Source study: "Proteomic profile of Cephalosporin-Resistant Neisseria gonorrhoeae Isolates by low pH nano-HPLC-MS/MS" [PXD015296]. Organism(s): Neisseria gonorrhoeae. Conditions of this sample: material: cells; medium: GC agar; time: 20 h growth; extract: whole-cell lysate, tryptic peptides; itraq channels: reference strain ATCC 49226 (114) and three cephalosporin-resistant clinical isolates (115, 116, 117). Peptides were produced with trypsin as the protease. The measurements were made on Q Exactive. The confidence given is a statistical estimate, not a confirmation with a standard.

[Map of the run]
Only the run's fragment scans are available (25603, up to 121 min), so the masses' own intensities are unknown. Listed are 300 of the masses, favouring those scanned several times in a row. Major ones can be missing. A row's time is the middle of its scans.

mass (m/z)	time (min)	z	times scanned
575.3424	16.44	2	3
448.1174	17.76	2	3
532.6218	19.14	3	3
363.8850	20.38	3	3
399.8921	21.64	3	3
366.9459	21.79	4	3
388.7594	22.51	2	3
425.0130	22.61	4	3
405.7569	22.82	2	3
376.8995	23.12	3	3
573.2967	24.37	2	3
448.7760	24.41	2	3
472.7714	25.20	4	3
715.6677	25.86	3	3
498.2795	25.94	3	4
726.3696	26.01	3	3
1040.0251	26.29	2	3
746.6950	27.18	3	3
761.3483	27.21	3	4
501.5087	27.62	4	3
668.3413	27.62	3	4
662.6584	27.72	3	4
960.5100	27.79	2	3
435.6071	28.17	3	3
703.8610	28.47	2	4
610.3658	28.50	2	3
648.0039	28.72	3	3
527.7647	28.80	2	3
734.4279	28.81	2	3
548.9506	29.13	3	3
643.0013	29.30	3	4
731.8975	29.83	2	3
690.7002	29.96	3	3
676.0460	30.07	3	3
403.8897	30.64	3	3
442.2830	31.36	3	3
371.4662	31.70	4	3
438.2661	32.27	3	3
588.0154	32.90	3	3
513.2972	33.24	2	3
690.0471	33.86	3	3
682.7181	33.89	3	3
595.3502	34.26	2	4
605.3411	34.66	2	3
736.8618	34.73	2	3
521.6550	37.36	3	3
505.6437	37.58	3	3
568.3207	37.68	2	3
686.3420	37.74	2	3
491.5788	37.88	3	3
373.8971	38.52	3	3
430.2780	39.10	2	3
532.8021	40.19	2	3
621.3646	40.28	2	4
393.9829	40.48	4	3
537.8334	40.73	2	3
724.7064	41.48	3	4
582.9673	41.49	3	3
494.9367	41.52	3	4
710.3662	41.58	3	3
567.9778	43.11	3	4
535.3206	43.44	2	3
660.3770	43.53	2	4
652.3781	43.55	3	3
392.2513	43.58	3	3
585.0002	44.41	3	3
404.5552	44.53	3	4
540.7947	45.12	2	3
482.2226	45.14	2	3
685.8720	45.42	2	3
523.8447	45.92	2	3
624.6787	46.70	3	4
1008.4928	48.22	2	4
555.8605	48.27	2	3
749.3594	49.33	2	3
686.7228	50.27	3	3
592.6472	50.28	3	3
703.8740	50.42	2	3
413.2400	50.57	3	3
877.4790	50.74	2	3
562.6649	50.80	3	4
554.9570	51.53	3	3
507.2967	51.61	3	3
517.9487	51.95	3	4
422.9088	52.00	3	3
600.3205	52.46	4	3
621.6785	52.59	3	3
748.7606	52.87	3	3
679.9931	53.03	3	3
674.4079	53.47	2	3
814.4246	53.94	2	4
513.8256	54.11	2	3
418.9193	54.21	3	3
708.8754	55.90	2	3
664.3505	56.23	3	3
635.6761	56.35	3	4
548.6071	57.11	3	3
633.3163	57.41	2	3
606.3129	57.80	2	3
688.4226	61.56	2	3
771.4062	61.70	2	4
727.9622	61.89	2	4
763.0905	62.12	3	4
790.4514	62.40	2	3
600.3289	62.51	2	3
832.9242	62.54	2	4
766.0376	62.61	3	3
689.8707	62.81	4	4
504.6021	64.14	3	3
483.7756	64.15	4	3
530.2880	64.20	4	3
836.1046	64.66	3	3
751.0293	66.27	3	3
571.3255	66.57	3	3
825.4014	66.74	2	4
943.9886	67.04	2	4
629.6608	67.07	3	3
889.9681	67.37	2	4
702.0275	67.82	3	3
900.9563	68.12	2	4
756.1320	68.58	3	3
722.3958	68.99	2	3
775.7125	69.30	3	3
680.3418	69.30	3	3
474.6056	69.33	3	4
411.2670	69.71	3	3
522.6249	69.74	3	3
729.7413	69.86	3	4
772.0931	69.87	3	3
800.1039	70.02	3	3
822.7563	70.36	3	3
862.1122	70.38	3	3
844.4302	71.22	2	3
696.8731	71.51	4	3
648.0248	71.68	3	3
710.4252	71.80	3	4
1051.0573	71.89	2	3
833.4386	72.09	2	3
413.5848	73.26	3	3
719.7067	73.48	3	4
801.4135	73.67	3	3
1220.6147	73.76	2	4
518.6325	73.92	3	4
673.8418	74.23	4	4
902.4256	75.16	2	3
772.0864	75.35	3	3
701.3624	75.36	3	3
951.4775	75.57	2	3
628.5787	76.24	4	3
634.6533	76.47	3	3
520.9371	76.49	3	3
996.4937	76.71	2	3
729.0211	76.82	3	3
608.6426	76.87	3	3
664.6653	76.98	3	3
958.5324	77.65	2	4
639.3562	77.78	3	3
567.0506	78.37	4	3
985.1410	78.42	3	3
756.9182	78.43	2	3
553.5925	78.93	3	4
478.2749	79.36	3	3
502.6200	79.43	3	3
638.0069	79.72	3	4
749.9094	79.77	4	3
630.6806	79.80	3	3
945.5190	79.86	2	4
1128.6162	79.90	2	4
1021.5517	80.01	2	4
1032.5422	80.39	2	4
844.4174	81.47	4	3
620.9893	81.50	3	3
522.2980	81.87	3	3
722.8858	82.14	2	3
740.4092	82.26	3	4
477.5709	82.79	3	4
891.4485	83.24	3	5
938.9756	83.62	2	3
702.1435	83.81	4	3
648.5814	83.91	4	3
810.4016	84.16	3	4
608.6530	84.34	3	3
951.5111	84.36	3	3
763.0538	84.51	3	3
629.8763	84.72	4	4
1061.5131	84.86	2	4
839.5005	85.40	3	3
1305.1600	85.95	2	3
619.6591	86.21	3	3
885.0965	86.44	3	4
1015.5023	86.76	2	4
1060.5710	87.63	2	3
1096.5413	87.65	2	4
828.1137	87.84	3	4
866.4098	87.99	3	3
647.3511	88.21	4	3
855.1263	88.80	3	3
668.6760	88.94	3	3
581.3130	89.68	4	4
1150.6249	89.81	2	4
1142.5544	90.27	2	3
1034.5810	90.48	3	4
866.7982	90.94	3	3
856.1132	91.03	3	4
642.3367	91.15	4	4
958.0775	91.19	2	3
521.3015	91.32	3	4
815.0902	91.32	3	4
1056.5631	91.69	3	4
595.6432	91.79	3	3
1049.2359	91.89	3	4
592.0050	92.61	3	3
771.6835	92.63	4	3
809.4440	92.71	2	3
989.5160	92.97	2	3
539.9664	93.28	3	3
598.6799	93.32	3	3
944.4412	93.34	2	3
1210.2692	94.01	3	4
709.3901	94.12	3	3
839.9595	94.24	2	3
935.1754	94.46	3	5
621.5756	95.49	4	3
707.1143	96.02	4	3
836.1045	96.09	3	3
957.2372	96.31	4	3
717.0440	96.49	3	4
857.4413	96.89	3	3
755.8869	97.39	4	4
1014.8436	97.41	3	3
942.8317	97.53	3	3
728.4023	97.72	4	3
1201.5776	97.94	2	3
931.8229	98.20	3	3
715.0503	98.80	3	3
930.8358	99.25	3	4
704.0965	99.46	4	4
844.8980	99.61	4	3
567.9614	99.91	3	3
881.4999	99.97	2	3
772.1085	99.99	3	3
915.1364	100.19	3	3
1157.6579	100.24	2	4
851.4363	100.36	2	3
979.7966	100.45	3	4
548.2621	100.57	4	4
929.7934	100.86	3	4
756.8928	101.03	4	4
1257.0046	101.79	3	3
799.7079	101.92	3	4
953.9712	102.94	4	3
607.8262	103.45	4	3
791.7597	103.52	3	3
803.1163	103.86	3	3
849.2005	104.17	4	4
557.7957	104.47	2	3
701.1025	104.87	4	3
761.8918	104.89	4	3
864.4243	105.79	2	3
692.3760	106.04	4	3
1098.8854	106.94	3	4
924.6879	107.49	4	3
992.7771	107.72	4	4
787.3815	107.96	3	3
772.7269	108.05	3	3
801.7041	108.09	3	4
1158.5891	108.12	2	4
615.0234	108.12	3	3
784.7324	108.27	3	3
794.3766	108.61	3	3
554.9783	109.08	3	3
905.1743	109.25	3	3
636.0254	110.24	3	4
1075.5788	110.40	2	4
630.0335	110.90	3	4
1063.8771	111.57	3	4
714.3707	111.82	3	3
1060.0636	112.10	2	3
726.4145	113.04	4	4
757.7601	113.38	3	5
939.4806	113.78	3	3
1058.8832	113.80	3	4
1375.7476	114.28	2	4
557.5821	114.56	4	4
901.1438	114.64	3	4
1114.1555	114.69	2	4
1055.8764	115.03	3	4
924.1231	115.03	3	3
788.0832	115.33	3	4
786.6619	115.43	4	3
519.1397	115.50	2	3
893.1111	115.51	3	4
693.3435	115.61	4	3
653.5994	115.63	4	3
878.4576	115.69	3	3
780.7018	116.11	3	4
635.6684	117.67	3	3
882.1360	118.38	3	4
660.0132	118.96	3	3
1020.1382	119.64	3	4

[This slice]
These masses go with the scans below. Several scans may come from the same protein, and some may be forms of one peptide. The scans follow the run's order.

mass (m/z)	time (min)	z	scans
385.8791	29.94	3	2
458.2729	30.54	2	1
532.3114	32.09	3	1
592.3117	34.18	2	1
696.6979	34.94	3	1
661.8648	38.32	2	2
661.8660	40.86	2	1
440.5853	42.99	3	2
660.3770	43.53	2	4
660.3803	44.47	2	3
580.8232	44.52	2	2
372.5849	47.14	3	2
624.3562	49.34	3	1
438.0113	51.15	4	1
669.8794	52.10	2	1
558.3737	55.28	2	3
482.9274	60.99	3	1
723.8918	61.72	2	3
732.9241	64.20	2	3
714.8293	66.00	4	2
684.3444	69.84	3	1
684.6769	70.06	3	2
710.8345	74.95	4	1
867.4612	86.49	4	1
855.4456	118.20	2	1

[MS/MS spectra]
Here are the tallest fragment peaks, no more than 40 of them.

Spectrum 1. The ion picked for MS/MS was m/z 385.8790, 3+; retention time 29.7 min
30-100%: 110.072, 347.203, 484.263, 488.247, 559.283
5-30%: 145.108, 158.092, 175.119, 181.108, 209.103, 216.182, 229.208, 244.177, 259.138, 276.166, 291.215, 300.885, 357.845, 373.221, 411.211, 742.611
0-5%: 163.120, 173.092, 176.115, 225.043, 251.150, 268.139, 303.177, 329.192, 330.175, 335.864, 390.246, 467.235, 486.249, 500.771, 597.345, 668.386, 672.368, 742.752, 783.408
Fragment assignments:
175.12	y1 +R
276.17	y2 +T
347.20	y3 +A
484.26	y4 +H
597.35	y5 +L
668.39	y6 +A
783.41	y7 +D
244.18	b1 +[iTRAQ4plex]-V
373.22	b2 +E
488.25	b3 +D
559.28	b4 +A
672.37	b5 +L
158.09	y1-NH3
259.14	y2-NH3
329.19	y3-H2O
330.18	y3-NH3
467.24	y4-NH3
216.18	a1
173.09	int AT
181.11	int HA-CO
209.10	int HA
251.15	int LH
110.07	Imm-H
145.11	cleaved tag
Interpretation: [iTRAQ4plex]-VEDALHATR (99%)

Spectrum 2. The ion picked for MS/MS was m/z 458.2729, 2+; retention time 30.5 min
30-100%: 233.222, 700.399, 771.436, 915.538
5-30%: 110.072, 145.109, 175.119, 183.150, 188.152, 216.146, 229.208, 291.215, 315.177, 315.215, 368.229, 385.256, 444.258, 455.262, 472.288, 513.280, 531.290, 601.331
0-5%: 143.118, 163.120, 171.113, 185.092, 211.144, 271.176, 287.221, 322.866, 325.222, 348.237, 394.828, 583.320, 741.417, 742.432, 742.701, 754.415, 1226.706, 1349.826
Fragment assignments:
175.12	y1 +R
385.26	y3 +PL
472.29	y4 +S
601.33	y5 +E
700.40	y6 +V
216.15	b1 +[iTRAQ4plex]-A
315.22	b2 +V
444.26	b3 +E
531.29	b4 +S
271.18	y2-NH3
368.23	y3-NH3
455.26	y4-NH3
583.32	y5-H2O
513.28	b4-H2O
188.15	a1
287.22	a2
915.54	p
183.15	int PL-CO
185.09	int SP
211.14	int PL
145.11	cleaved tag
Interpretation: [iTRAQ4plex]-AVESPLR (99%)

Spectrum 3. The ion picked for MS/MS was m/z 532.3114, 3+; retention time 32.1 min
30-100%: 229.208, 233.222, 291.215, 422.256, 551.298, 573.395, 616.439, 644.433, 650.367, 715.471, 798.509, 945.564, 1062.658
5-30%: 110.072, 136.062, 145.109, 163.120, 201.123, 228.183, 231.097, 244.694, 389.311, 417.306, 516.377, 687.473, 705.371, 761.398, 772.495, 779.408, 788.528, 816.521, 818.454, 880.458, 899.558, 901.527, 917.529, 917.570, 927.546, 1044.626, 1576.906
Fragment assignments:
291.22	y1 +K[iTRAQ4plex]
422.26	y2 +M
551.30	y3 +E
650.37	y4 +V
779.41	y5 +E
880.46	y6 +T
417.31	b1 +[iTRAQ4plex]-K[iTRAQ4plex]
516.38	b2 +V
573.40	b3 +G
644.43	b4 +A
715.47	b5 +A
816.52	b6 +T
945.56	b7 +E
1044.63	b8 +V
761.40	y5-H2O
798.51	b6-H2O
927.55	b7-H2O
389.31	a1
616.44	a4
687.47	a5
788.53	a6
917.57	a7
231.10	int TE
145.11	cleaved tag
Interpretation: [iTRAQ4plex]-K[iTRAQ4plex]VGAATEVEMK[iTRAQ4plex] (99%)

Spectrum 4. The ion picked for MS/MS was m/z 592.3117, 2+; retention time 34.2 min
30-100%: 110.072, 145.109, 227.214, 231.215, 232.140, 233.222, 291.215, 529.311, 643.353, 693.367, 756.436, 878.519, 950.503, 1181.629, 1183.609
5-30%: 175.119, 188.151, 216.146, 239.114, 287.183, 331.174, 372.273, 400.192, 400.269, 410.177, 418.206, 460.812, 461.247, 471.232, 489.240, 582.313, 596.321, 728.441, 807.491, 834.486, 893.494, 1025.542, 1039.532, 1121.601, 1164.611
Fragment assignments:
216.15	b1 +[iTRAQ4plex]-A
287.18	b2 +A
400.27	b3 +L
529.31	b4 +E
643.35	b5 +N
756.44	b6 +L
893.49	b7 +H
410.18	y4-H2O
188.15	a1
372.27	a3
728.44	a6
110.07	Imm-H
145.11	cleaved tag
Interpretation: [iTRAQ4plex]-AALENLHTGN (99%)

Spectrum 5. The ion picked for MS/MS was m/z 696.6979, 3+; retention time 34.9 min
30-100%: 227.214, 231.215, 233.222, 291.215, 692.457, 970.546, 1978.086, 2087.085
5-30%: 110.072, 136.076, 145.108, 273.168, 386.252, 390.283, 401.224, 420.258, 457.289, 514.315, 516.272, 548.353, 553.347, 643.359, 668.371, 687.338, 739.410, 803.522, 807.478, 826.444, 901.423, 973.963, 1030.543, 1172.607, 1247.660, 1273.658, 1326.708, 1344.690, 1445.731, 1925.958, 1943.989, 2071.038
Fragment assignments:
291.22	y1 +K[iTRAQ4plex]
420.26	y2 +E
692.46	y3 +K[iTRAQ4plex]
807.48	y4 +D
970.55	y5 +Y
1172.61	y7 +SD
1273.66	y8 +T
1344.69	y9 +A
1445.73	y10 +T
273.17	b1 +[iTRAQ4plex]-Q
401.22	b2 +Q
514.32	b3 +I
643.36	b4 +E
136.08	Imm-Y
145.11	cleaved tag
Interpretation: [iTRAQ4plex]-QQIETATSDYDK[iTRAQ4plex]EK[iTRAQ4plex] (99%)

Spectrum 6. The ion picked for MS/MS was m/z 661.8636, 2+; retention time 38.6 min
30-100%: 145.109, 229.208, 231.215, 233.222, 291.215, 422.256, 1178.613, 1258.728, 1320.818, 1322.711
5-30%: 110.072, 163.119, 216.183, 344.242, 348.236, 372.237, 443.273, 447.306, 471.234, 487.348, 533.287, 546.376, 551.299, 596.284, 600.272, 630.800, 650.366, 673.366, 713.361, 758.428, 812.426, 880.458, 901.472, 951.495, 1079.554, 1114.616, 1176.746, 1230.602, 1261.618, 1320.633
Against scan 3, the neutral mass is about 272.20 Da lighter. Shared peaks include that scan's y1, y2, y3, y4 and y6. Shifted by that mass: that scan's b4 to 372.24 (b3 here), b5 to 443.27 (b4 here), b7 to 673.37 (b6 here).
Fragment assignments:
291.22	y1 +K[iTRAQ4plex]
422.26	y2 +M
551.30	y3 +E
650.37	y4 +V
880.46	y6 +TE
951.50	y7 +A
1079.55	y9 +GA
372.24	b3 +[iTRAQ4plex]-VGA
443.27	b4 +A
673.37	b6 +TE
901.47	b8 +VE
533.29	y3-H2O
216.18	a1
344.24	a3
145.11	cleaved tag
Interpretation: [iTRAQ4plex]-VGAATEVEMK[iTRAQ4plex] (99%)

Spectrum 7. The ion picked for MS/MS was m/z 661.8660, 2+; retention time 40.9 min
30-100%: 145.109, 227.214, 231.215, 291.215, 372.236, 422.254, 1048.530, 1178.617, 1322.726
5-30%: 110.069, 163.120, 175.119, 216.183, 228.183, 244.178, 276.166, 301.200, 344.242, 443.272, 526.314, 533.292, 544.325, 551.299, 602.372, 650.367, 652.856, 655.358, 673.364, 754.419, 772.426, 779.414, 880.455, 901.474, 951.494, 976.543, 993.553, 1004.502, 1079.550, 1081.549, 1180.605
The same precursor as scan 6, but 2 min later. Shared peaks include scan 6's b8, y1, y2, y3, y4, y6, y7 and y9.
Fragment assignments:
291.22	y1 +K[iTRAQ4plex]
422.25	y2 +M
551.30	y3 +E
650.37	y4 +V
779.41	y5 +E
880.46	y6 +T
951.49	y7 +A
1079.55	y9 +GA
244.18	b1 +[iTRAQ4plex]-V
301.20	b2 +G
372.24	b3 +A
443.27	b4 +A
544.33	b5 +T
673.36	b6 +E
772.43	b7 +V
901.47	b8 +E
533.29	y3-H2O
526.31	b5-H2O
655.36	b6-H2O
754.42	b7-H2O
216.18	a1
344.24	a3
652.86	p-H2O++
1322.73	p
145.11	cleaved tag
Interpretation: [iTRAQ4plex]-VGAATEVEMK[iTRAQ4plex] (99%)

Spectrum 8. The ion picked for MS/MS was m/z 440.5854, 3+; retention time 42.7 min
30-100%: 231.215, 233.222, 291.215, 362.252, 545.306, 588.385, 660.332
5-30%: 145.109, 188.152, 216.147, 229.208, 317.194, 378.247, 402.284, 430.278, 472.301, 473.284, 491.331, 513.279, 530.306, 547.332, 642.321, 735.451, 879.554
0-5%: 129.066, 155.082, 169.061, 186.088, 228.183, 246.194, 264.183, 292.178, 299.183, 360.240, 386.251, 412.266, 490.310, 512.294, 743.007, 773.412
Fragment assignments:
291.22	y1 +K[iTRAQ4plex]
362.25	y2 +A
490.31	y3 +Q
547.33	y4 +G
216.15	b1 +[iTRAQ4plex]-A
317.19	b2 +T
430.28	b3 +L
545.31	b4 +D
660.33	b5 +D
773.41	b6 +L
472.30	y3-H2O
473.28	y3-NH3
530.31	y4-NH3
299.18	b2-H2O
412.27	b3-H2O
642.32	b5-H2O
188.15	a1
402.28	a3
186.09	int GQ
145.11	cleaved tag
Interpretation: [iTRAQ4plex]-ATLDDLGQAK[iTRAQ4plex] (99%)

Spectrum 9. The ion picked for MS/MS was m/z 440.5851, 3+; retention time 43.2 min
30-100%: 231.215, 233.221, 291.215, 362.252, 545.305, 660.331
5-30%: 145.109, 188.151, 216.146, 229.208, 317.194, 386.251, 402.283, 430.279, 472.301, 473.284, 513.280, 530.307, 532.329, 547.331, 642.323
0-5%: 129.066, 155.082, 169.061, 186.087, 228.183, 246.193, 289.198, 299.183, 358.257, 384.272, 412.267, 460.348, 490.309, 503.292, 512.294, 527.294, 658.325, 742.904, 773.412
Same precursor as scan 8. Recurring here: that scan's b3, b4, b5, b6, y1, y2, y3 and y4.
Fragment assignments:
291.22	y1 +K[iTRAQ4plex]
362.25	y2 +A
490.31	y3 +Q
547.33	y4 +G
216.15	b1 +[iTRAQ4plex]-A
317.19	b2 +T
430.28	b3 +L
545.31	b4 +D
660.33	b5 +D
773.41	b6 +L
472.30	y3-H2O
473.28	y3-NH3
530.31	y4-NH3
299.18	b2-H2O
412.27	b3-H2O
527.29	b4-H2O
642.32	b5-H2O
188.15	a1
289.20	a2
402.28	a3
186.09	int GQ
145.11	cleaved tag
Interpretation: [iTRAQ4plex]-ATLDDLGQAK[iTRAQ4plex] (99%)

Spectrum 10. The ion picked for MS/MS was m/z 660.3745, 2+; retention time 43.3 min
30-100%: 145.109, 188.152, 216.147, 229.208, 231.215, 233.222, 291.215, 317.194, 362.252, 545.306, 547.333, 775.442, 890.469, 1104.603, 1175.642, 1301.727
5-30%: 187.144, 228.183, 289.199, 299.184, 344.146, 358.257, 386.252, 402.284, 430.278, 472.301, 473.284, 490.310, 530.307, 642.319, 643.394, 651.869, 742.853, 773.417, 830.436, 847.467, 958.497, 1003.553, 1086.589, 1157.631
The same neutral mass as scan 8, at another charge. Shared peaks include that scan's b2, b3, b4, b6, y1, y2, y3 and y4.
Fragment assignments:
291.22	y1 +K[iTRAQ4plex]
362.25	y2 +A
490.31	y3 +Q
547.33	y4 +G
775.44	y6 +DL
890.47	y7 +D
1003.55	y8 +L
1104.60	y9 +T
216.15	b1 +[iTRAQ4plex]-A
317.19	b2 +T
430.28	b3 +L
545.31	b4 +D
773.42	b6 +DL
830.44	b7 +G
958.50	b8 +Q
472.30	y3-H2O
473.28	y3-NH3
530.31	y4-NH3
643.39	y5-NH3
1086.59	y9-H2O
299.18	b2-H2O
642.32	b5-H2O
188.15	a1
289.20	a2
402.28	a3
344.15	int LDD
145.11	cleaved tag
Interpretation: [iTRAQ4plex]-ATLDDLGQAK[iTRAQ4plex] (99%)

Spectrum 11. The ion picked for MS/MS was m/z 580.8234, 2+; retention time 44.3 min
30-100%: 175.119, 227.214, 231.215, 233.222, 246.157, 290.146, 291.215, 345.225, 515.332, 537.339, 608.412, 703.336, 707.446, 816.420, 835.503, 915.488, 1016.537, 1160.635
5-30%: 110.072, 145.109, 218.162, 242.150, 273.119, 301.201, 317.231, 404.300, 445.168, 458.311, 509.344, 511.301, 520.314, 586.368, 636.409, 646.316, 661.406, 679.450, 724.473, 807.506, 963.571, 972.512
Fragment assignments:
175.12	y1 +R
290.15	y2 +D
646.32	y6
703.34	y7 +G
816.42	y8 +I
915.49	y9 +V
246.16	b1 +[iTRAQ4plex]-T
345.23	b2 +V
458.31	b3 +I
515.33	b4 +G
586.37	b5 +A
273.12	y2-NH3
445.17	y4-NH3
218.16	a1
317.23	a2
1160.64	p
242.15	int IGA
145.11	cleaved tag
Interpretation: [iTRAQ4plex]-TVIGAIGDDR (99%)
Probable second peptide in the scan: [iTRAQ4plex]-RVHVAQAGLEQLK[iTRAQ4plex]/3 at m/z 579.68, with y1 291.22, y2 404.30, b3 537.34, b4 636.41, b5 707.45, b6 835.50

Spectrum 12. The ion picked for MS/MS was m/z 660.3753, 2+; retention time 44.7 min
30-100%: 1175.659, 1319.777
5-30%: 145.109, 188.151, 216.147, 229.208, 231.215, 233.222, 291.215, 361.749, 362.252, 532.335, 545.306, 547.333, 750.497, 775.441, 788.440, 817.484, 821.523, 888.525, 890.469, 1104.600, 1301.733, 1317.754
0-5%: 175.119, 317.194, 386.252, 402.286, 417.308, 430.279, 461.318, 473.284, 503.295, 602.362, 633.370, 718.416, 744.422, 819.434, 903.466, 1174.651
The same precursor as scan 10. The peaks in common include that scan's b3, b4, y1, y2, y4, y6, y7 and y9.
Fragment assignments:
291.22	y1 +K[iTRAQ4plex]
362.25	y2 +A
547.33	y4 +GQ
775.44	y6 +DL
890.47	y7 +D
1104.60	y9 +TL
216.15	b1 +[iTRAQ4plex]-A
317.19	b2 +T
430.28	b3 +L
545.31	b4 +D
473.28	y3-NH3
188.15	a1
402.29	a3
145.11	cleaved tag
Interpretation: [iTRAQ4plex]-ATLDDLGQAK[iTRAQ4plex] (99%)
Probable second peptide in the scan: [iTRAQ4plex]-K[iTRAQ4plex]DWVALSGR/2 at m/z 660.38, with y1 175.12, y5 503.30, b2 532.34, y6 602.36, b3 718.42, y7 788.44, b4 817.48, y8 903.47

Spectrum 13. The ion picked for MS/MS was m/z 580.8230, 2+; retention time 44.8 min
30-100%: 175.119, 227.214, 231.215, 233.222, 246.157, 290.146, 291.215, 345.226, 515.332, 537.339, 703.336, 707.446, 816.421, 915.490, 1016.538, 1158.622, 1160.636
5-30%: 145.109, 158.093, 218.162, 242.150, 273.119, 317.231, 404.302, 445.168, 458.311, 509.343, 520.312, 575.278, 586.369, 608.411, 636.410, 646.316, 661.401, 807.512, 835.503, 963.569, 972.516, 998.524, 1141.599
The same precursor as scan 11. Shared peaks include that scan's b4, b5, y1, y2, y6, y7, y8 and y9.
Fragment assignments:
175.12	y1 +R
290.15	y2 +D
575.28	y5 +IGD
646.32	y6 +A
703.34	y7 +G
816.42	y8 +I
915.49	y9 +V
246.16	b1 +[iTRAQ4plex]-T
345.23	b2 +V
458.31	b3 +I
515.33	b4 +G
586.37	b5 +A
158.09	y1-NH3
273.12	y2-NH3
445.17	y4-NH3
218.16	a1
317.23	a2
1160.64	p
242.15	int IGA
145.11	cleaved tag
Interpretation: [iTRAQ4plex]-TVIGAIGDDR (99%)

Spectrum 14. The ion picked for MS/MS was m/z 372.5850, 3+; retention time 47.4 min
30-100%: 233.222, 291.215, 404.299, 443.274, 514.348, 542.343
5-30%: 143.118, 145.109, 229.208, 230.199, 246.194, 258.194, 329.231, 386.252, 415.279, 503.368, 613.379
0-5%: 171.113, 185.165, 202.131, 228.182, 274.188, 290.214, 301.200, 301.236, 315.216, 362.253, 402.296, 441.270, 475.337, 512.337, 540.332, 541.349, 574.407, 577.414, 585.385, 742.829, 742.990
Fragment assignments:
291.22	y1 +K[iTRAQ4plex]
404.30	y2 +I
503.37	y3 +V
574.41	y4 +A
258.19	b1 +[iTRAQ4plex]-L
329.23	b2 +A
386.25	b3 +G
443.27	b4 +G
542.34	b5 +V
613.38	b6 +A
274.19	y1-NH3
230.20	a1
301.24	a2
415.28	a4
514.35	a5
585.39	a6
143.12	int VA-CO
171.11	int VA
145.11	cleaved tag
Interpretation: [iTRAQ4plex]-LAGGVAVIK[iTRAQ4plex] (99%)

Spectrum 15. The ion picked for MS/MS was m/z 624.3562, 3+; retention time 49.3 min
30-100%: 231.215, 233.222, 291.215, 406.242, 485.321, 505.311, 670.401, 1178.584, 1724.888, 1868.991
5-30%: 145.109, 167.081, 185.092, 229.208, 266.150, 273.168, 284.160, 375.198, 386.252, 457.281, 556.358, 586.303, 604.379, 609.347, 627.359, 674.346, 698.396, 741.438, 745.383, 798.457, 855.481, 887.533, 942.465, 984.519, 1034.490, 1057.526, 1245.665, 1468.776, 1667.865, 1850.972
Fragment assignments:
291.22	y1 +K[iTRAQ4plex]
406.24	y2 +N[Deamidated]
505.31	y3 +V
604.38	y4 +V
887.53	y7 +PSV
273.17	b1 +[iTRAQ4plex]-Q
386.25	b2 +I
485.32	b3 +V
556.36	b4 +A
670.40	b5 +N
741.44	b6 +A
798.46	b7 +G
855.48	b8 +G
984.52	b9 +E
1468.78	y14-NH3
167.08	int PS-H2O
185.09	int PS
266.15	int PSV-H2O
284.16	int PSV
145.11	cleaved tag
Interpretation: [iTRAQ4plex]-QIVANAGGEPSVVVN[Deamidated]K[iTRAQ4plex] (99%)

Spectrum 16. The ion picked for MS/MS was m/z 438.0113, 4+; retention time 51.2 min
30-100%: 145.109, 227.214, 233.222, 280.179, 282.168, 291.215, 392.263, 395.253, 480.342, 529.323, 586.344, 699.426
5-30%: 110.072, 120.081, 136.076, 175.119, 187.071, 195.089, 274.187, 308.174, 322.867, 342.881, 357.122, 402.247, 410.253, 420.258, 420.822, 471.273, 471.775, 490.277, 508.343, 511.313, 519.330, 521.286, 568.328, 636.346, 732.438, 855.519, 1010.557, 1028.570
Fragment assignments:
291.22	y1 +K[iTRAQ4plex]
392.26	y2 +T
529.32	y3 +H
586.34	y4 +G
699.43	y5 +L
855.52	y7 +GV
471.78	y8++ +S
282.17	b1 +[iTRAQ4plex]-H
395.25	b2 +L
274.19	y1-NH3
511.31	y3-H2O
568.33	y4-H2O
480.34	a3
187.07	int GE
195.09	int GH
308.17	int LGH
110.07	Imm-H
145.11	cleaved tag
Interpretation: [iTRAQ4plex]-HLILGESGVLGHTK[iTRAQ4plex] (99%)

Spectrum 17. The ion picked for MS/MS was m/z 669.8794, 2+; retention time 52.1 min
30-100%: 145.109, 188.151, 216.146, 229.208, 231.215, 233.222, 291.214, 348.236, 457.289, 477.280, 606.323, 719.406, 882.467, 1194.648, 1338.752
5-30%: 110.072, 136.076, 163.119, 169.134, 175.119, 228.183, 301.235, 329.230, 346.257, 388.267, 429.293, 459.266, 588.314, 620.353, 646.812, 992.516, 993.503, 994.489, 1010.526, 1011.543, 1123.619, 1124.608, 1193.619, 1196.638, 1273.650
Fragment assignments:
291.21	y1 +K[iTRAQ4plex]
348.24	y2 +G
477.28	y3 +E
606.32	y4 +E
719.41	y5 +L
882.47	y6 +Y
1010.53	y7 +Q
1123.62	y8 +I
216.15	b1 +[iTRAQ4plex]-A
329.23	b2 +I
457.29	b3 +Q
620.35	b4 +Y
459.27	y3-H2O
588.31	y4-H2O
992.52	y7-H2O
993.50	y7-NH3
188.15	a1
301.24	a2
429.29	a3
1338.75	p
136.08	Imm-Y
145.11	cleaved tag
Interpretation: [iTRAQ4plex]-AIQYLEEGK[iTRAQ4plex] (99%)

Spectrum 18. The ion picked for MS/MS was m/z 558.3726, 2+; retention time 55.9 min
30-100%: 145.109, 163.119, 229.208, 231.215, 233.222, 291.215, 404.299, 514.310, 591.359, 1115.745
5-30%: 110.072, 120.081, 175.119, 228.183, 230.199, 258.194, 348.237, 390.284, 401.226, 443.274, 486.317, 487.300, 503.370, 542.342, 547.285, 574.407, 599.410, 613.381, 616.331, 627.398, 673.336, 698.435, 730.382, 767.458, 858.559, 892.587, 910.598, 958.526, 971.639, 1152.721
Same neutral mass as scan 14, in a different charge state, but 8 min later. The peaks in common include that scan's b1, b4, b5, b6, y1, y2, y3 and y4.
Fragment assignments:
291.22	y1 +K[iTRAQ4plex]
404.30	y2 +I
503.37	y3 +V
574.41	y4 +A
858.56	y8
258.19	b1 +[iTRAQ4plex]-L
443.27	b4 +AGG
542.34	b5 +V
613.38	b6 +A
230.20	a1
1115.75	p
145.11	cleaved tag
Interpretation: [iTRAQ4plex]-LAGGVAVIK[iTRAQ4plex] (99%)

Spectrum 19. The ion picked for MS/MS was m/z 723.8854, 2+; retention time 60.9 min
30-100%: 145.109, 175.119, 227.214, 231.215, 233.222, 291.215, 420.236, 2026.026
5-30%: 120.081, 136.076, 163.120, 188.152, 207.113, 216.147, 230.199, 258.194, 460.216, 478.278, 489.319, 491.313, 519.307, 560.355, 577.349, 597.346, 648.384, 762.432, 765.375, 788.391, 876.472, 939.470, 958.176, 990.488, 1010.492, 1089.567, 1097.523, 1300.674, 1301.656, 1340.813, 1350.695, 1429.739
Fragment assignments:
175.12	y1 +R
216.15	b1 +[iTRAQ4plex]-A
460.22	b3 +ED
188.15	a1
145.11	cleaved tag
Interpretation: [iTRAQ4plex]-AEDVLDELSRR (90%)

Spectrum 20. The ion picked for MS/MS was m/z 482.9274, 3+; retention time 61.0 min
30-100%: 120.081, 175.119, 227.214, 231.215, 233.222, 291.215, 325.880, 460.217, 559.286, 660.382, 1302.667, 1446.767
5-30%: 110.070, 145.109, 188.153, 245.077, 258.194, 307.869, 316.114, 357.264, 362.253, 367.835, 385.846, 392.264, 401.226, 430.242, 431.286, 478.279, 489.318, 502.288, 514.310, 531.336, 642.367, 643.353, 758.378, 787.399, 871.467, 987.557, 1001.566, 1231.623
Fragment assignments:
175.12	y1 +R
531.34	y4 +LSR
660.38	y5 +E
987.56	y8 +VLD
1231.62	y10 +ED
460.22	b3 +[iTRAQ4plex]-AED
559.29	b4 +V
787.40	b6 +LD
401.23	y3-NH3
514.31	y4-NH3
642.37	y5-H2O
643.35	y5-NH3
758.38	y6-NH3
871.47	y7-NH3
188.15	a1
1446.77	p
145.11	cleaved tag
Interpretation: [iTRAQ4plex]-AEDVLDELSRR (99%)

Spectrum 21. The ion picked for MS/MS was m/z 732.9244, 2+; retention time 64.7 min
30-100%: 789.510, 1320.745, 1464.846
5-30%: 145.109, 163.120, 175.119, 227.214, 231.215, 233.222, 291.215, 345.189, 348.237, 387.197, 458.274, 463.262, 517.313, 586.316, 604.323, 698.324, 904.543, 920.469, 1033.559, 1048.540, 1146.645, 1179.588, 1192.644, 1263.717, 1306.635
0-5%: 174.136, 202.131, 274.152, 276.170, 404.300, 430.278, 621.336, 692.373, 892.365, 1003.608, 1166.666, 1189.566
Fragment assignments: no ion series assigned
Interpretation: no confident match

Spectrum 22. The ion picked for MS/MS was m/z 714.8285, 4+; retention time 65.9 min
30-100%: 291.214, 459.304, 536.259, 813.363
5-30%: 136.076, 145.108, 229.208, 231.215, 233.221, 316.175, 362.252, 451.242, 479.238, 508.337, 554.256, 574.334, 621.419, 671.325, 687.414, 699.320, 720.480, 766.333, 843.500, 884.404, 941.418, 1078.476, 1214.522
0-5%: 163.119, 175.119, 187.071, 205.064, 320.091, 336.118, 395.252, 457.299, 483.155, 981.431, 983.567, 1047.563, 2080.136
Fragment assignments:
291.21	y1 +K[iTRAQ4plex]
362.25	y2 +A
459.30	y3 +P
574.33	y4 +D
687.41	y5 +L
843.50	y7 +GV
1047.56	y9 +GM[Oxidation]
316.18	b2 +[iTRAQ4plex]-GN
479.24	b3 +Y
536.26	b4 +G
699.32	b5 +Y
813.36	b6 +N
884.40	b7 +A
941.42	b8 +G
1214.52	b11 +SGE
983.57	y9-CH4SO
451.24	a3
671.33	a5
187.07	int GE
205.06	int GM[Oxidation]
320.09	int GDM[Oxidation]
336.12	int YGD
483.16	int YGDM[Oxidation]
136.08	Imm-Y
145.11	cleaved tag
Interpretation: [iTRAQ4plex]-GNYGYNAGSGEYGDM[Oxidation]IGM[Oxidation]GVLDPAK[iTRAQ4plex] (99%)

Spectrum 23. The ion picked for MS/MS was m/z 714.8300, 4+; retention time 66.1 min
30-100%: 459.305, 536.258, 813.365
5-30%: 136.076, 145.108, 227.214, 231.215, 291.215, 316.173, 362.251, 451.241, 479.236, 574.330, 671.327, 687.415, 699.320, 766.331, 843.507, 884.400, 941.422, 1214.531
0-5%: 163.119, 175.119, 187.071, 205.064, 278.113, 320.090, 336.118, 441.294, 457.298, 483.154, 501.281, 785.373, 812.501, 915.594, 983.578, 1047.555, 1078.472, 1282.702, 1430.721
Same precursor as scan 22 and at about the same time. The peaks in common include that scan's b8, y1, y2, y3, y4, y5, y7 and y9.
Fragment assignments:
291.22	y1 +K[iTRAQ4plex]
362.25	y2 +A
459.31	y3 +P
574.33	y4 +D
687.42	y5 +L
843.51	y7 +GV
1047.56	y9 +GM[Oxidation]
316.17	b2 +[iTRAQ4plex]-GN
479.24	b3 +Y
536.26	b4 +G
699.32	b5 +Y
813.37	b6 +N
884.40	b7 +A
941.42	b8 +G
441.29	y3-H2O
451.24	a3
671.33	a5
785.37	a6
187.07	int GE
205.06	int GM[Oxidation]
278.11	int NY
320.09	int GDM[Oxidation]
336.12	int YGD
483.15	int YGDM[Oxidation]
136.08	Imm-Y
145.11	cleaved tag
Interpretation: [iTRAQ4plex]-GNYGYNAGSGEYGDM[Oxidation]IGM[Oxidation]GVLDPAK[iTRAQ4plex] (99%)

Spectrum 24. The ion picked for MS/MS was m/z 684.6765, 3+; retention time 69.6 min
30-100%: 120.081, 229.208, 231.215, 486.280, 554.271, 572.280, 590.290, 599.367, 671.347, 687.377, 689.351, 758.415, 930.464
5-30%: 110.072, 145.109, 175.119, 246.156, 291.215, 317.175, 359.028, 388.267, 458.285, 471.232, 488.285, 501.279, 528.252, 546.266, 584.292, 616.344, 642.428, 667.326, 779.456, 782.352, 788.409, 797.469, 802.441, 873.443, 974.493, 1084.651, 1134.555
Fragment assignments:
175.12	y1 +R
246.16	y2 +A
488.29	y4 +IE
616.34	y5 +Q
687.38	y6 +A
758.42	y7 +A
873.44	y8 +D
930.46	y9 +G
1134.56	y11 +GF
590.29	b4
802.44	b6 +VI
974.49	b8 +DG
471.23	b3-H2O
572.28	b4-H2O
671.35	b5-H2O
120.08	Imm-F
145.11	cleaved tag
Interpretation: [iTRAQ4plex]-ENTTVIDGFGDAAQIEAR isolated at M+1 (99%)

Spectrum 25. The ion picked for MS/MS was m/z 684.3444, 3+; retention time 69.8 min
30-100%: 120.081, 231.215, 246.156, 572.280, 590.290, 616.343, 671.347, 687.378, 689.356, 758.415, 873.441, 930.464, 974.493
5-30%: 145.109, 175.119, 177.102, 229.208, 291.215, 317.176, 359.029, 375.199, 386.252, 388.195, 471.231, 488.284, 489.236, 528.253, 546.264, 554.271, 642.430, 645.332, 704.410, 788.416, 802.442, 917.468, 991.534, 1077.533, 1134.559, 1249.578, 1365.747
Fragment assignments:
175.12	y1 +R
246.16	y2 +A
375.20	y3 +E
488.28	y4 +I
616.34	y5 +Q
687.38	y6 +A
758.42	y7 +A
873.44	y8 +D
930.46	y9 +G
1077.53	y10 +F
1134.56	y11 +G
1249.58	y12 +D
388.20	b2 +[iTRAQ4plex]-EN
590.29	b4 +TT
689.36	b5 +V
802.44	b6 +I
917.47	b7 +D
974.49	b8 +G
471.23	b3-H2O
572.28	b4-H2O
671.35	b5-H2O
120.08	Imm-F
145.11	cleaved tag
Interpretation: [iTRAQ4plex]-ENTTVIDGFGDAAQIEAR (99%)

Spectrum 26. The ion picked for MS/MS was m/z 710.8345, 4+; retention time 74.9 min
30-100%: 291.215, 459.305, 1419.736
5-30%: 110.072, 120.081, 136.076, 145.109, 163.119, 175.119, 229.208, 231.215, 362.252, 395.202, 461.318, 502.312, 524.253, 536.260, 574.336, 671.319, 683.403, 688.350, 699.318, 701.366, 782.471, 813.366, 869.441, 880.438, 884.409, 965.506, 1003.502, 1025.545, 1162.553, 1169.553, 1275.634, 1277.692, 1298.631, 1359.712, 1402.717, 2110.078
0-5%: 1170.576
Relative to scan 22, this peptide measures about 15.98 Da lighter. The peaks in common include scan 22's b4, b5, b6, b7, y1, y2, y3 and y4.
Fragment assignments:
291.22	y1 +K[iTRAQ4plex]
362.25	y2 +A
459.31	y3 +P
574.34	y4 +D
536.26	b4
699.32	b5 +Y
813.37	b6 +N
884.41	b7 +A
136.08	Imm-Y
145.11	cleaved tag
Interpretation: [iTRAQ4plex]-GNYGYNAGSGEYGDMIGM[Oxidation]GVLDPAK[iTRAQ4plex] (55%); alternatively [iTRAQ4plex]-GNYGYNAGSGEYGDM[Oxidation]IGMGVLDPAK[iTRAQ4plex] (35%)
These differ only in where the modification sits.

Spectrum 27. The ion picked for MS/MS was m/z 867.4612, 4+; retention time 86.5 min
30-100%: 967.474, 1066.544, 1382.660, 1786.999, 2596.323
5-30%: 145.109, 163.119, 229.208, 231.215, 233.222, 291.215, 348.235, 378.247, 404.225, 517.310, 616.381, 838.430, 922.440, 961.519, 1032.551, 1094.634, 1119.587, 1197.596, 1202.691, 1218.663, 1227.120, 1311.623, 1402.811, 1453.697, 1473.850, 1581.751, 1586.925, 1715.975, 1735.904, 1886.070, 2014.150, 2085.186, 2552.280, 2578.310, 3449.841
Fragment assignments: no ion series assigned
Interpretation: unidentified

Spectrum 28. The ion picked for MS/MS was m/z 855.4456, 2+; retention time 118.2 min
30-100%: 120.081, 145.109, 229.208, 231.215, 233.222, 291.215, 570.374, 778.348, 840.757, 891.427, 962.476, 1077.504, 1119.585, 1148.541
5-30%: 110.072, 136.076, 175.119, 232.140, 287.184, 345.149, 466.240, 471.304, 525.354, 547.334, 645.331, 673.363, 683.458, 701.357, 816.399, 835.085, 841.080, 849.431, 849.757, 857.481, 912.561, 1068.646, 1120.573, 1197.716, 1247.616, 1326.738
Fragment assignments: no ion series assigned
Interpretation: unassigned

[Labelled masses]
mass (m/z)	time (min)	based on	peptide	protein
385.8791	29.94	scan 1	[iTRAQ4plex]-VEDALHATR	groEL
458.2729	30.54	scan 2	[iTRAQ4plex]-AVESPLR	groEL
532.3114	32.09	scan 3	[iTRAQ4plex]-K[iTRAQ4plex]VGAATEVEMK[iTRAQ4plex]	groEL
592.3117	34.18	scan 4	[iTRAQ4plex]-AALENLHTGN	groEL
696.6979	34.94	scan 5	[iTRAQ4plex]-QQIETATSDYDK[iTRAQ4plex]EK[iTRAQ4plex]	groEL
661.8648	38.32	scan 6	[iTRAQ4plex]-VGAATEVEMK[iTRAQ4plex]	groEL
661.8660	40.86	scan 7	[iTRAQ4plex]-VGAATEVEMK[iTRAQ4plex]	groEL
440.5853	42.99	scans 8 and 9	[iTRAQ4plex]-ATLDDLGQAK[iTRAQ4plex]	groEL
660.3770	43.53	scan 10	[iTRAQ4plex]-ATLDDLGQAK[iTRAQ4plex]	groEL
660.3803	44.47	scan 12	[iTRAQ4plex]-ATLDDLGQAK[iTRAQ4plex]	groEL
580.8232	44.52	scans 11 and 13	[iTRAQ4plex]-TVIGAIGDDR	Chorismate mutase (A0AB74ERP1)
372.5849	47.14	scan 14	[iTRAQ4plex]-LAGGVAVIK[iTRAQ4plex]	groEL
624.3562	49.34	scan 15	[iTRAQ4plex]-QIVANAGGEPSVVVN[Deamidated]K[iTRAQ4plex]	groEL
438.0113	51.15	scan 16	[iTRAQ4plex]-HLILGESGVLGHTK[iTRAQ4plex]	Chorismate mutase (A0AB74ERP1)
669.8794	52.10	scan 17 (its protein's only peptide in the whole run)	[iTRAQ4plex]-AIQYLEEGK[iTRAQ4plex]	pyrH (rests on one peptide)
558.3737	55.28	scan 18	[iTRAQ4plex]-LAGGVAVIK[iTRAQ4plex]	groEL
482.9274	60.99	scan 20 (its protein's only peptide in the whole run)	[iTRAQ4plex]-AEDVLDELSRR	hisE (rests on one peptide)
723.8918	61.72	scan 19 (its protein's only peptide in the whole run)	[iTRAQ4plex]-AEDVLDELSRR	hisE (rests on one peptide)
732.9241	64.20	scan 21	unknown	-
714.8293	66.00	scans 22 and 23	[iTRAQ4plex]-GNYGYNAGSGEYGDM[Oxidation]IGM[Oxidation]GVLDPAK[iTRAQ4plex]	groEL
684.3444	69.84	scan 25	[iTRAQ4plex]-ENTTVIDGFGDAAQIEAR	groEL
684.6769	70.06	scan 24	[iTRAQ4plex]-ENTTVIDGFGDAAQIEAR isolated at M+1	groEL
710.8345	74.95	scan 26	[iTRAQ4plex]-GNYGYNAGSGEYGDMIGM[Oxidation]GVLDPAK[iTRAQ4plex] (site uncertain)	groEL
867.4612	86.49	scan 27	unknown	-
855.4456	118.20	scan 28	unknown	-

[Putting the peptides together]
- Scans 1, 2, 3, 4, 5, 6, 7, 8, 9, 10, 12, 14, 15, 18, 22, 23, 24, 25 and 26: 11 peptides of Chaperonin GroEL (groEL, Q5F541). These scans cover residues 312-321, 328-345, 351-364, 372-390, 396-404, 424-433, 446-468 and 474-498 of its 544 residues.
- Scans 11, 13 and 16: 2 peptides of Chorismate mutase (ESCNG_60040, A0AB74ERP1). These scans cover residues 37-46 and 223-236 of its 301 residues.